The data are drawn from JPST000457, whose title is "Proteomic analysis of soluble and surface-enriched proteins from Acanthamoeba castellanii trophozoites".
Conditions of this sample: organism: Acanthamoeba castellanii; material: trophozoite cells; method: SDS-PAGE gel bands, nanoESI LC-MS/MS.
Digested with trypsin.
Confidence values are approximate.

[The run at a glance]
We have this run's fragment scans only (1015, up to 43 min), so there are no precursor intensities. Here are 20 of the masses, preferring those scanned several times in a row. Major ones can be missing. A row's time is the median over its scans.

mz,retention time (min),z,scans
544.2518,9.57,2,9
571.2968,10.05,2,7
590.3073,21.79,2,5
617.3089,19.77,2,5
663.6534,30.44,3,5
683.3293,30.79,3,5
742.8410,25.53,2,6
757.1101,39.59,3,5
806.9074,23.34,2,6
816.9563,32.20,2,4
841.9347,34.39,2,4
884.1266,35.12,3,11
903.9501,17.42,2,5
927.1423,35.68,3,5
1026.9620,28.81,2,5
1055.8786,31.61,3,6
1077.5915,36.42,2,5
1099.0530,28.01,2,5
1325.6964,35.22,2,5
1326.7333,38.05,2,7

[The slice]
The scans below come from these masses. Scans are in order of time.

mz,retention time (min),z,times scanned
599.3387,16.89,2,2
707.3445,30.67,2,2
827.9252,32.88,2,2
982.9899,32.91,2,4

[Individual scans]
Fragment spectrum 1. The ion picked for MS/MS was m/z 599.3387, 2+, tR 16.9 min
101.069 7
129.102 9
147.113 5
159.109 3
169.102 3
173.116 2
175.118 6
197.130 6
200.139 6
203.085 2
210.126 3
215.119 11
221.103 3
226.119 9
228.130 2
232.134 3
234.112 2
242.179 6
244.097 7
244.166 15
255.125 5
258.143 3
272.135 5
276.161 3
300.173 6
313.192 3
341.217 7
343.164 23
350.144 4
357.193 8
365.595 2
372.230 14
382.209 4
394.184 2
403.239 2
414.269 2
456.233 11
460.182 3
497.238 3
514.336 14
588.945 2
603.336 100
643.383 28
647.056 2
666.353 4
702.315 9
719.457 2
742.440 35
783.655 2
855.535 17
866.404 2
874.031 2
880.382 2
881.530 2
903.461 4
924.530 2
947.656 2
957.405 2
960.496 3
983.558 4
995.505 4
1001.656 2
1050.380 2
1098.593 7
Peak annotations: 101.07 = imm(Q), 129.10 = y1-H2O+, 147.11 = y1+, 244.17 = y2+, 313.19 = y6-H2O++, 341.22 = int. QLV, 343.16 = b3+, 456.23 = b4+, 514.34 = y5+, 643.38 = y6+, 666.35 = b6-H2O+, 742.44 = y7+, 855.54 = y8+, 983.56 = y9+, 1098.59 = y10+
Top hit: VDQLVEAAKPK, probability 99%

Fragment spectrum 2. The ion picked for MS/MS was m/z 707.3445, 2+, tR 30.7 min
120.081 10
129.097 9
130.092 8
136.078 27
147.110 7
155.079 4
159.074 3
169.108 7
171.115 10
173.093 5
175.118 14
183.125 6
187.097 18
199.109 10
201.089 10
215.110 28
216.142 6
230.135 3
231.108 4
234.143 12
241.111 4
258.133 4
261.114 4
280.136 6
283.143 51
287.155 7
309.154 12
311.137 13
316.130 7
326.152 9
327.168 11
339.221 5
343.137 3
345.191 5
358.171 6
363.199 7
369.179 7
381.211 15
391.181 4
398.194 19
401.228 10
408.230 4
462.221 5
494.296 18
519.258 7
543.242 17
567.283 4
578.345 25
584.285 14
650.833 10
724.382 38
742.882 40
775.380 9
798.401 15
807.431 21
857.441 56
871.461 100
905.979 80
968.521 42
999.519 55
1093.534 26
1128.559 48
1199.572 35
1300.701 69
Peak annotations: 120.08 = imm(F), 147.11 = y1+, 215.11 = b2+, 234.14 = y2+, 363.20 = y3-H2O+, 381.21 = y3+, 494.30 = y4+, 543.24 = b5+, 724.38 = y6+, 871.46 = y7+, 999.52 = y8+, 1128.56 = y9+, 1199.57 = y10+
Top hit: VDAEQFETLFSK, probability 99%

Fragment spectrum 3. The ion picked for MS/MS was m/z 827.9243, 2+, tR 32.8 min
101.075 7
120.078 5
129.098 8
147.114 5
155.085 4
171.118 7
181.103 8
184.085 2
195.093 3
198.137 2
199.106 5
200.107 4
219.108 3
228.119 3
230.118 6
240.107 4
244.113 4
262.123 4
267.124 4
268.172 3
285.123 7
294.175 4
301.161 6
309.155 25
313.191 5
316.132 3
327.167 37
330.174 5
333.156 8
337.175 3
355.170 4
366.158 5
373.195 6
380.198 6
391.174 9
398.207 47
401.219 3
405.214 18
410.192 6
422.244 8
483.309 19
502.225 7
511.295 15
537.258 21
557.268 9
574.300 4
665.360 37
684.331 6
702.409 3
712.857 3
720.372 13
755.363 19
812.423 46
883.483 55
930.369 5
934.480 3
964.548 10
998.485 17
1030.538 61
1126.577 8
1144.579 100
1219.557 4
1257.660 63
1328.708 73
Peak annotations: 120.08 = imm(F), 147.11 = y1+, 171.12 = a2+, 181.10 = b2-H2O+, 199.11 = b2+, 200.11 = int. QA, 230.12 = int. TQ, 262.12 = int. NF, 294.18 = y2+, 309.16 = b3-H2O+, 313.19 = int. QAL, 327.17 = b3+, 333.16 = int. NFA, 380.20 = b4-H2O+, 398.21 = b4+, 405.21 = y3-NH3+, 422.24 = y3+, 511.30 = b5+, 537.26 = y4+, 665.36 = y5+, 720.37 = y12-NH3++, 755.36 = b7-NH3+, 812.42 = y6+, 883.48 = y7+, 1030.54 = y8+, 1126.58 = y9-H2O+, 1144.58 = y9+, 1257.66 = y10+, 1328.71 = y11+
Top hit: PTQALNFAFKDQFK, probability 99%

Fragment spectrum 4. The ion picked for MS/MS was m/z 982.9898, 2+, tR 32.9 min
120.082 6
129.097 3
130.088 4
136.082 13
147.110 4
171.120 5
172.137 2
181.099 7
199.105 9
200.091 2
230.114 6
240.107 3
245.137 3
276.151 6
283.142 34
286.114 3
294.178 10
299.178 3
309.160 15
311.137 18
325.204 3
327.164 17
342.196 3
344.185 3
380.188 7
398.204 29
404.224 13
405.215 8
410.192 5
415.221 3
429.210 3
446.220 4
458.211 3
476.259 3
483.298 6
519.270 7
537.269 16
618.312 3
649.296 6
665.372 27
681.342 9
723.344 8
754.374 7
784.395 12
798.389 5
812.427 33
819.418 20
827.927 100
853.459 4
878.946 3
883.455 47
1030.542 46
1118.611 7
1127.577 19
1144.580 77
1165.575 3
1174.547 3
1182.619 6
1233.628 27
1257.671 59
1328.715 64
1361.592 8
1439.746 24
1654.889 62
Relative to scan 3, the neutral mass is about 310.13 Da heavier. The peaks in common include scan 3's y2+, y4+, y5+, y6+, y8+, y9+, y10+ and y11+.
Peak annotations: 120.08 = imm(F), 130.09 = y1-NH3+, 147.11 = y1+, 181.10 = int. PT-H2O, 199.11 = int. PT, 230.11 = int. TQ, 283.14 = a2+, 294.18 = y2+, 309.16 = int. PTQ-H2O, 311.14 = b2+, 327.16 = int. PTQ, 380.19 = a3+, 398.20 = int. PTQA, 404.22 = y3-H2O+, 405.22 = y3-NH3+, 519.27 = y4-H2O+, 537.27 = y4+, 665.37 = y5+, 812.43 = y6+, 819.42 = y14-NH3++, 827.93 = y14++, 883.46 = y7+, 1030.54 = y8+, 1127.58 = y9-NH3+, 1144.58 = y9+, 1257.67 = y10+, 1328.72 = y11+, 1439.75 = y12-NH3+, 1654.89 = y14+
Top hit: YFPTQALNFAFKDQFK, probability 99%

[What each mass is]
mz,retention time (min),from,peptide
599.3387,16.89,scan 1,VDQLVEAAKPK
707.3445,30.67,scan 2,VDAEQFETLFSK
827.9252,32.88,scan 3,PTQALNFAFKDQFK
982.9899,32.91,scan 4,YFPTQALNFAFKDQFK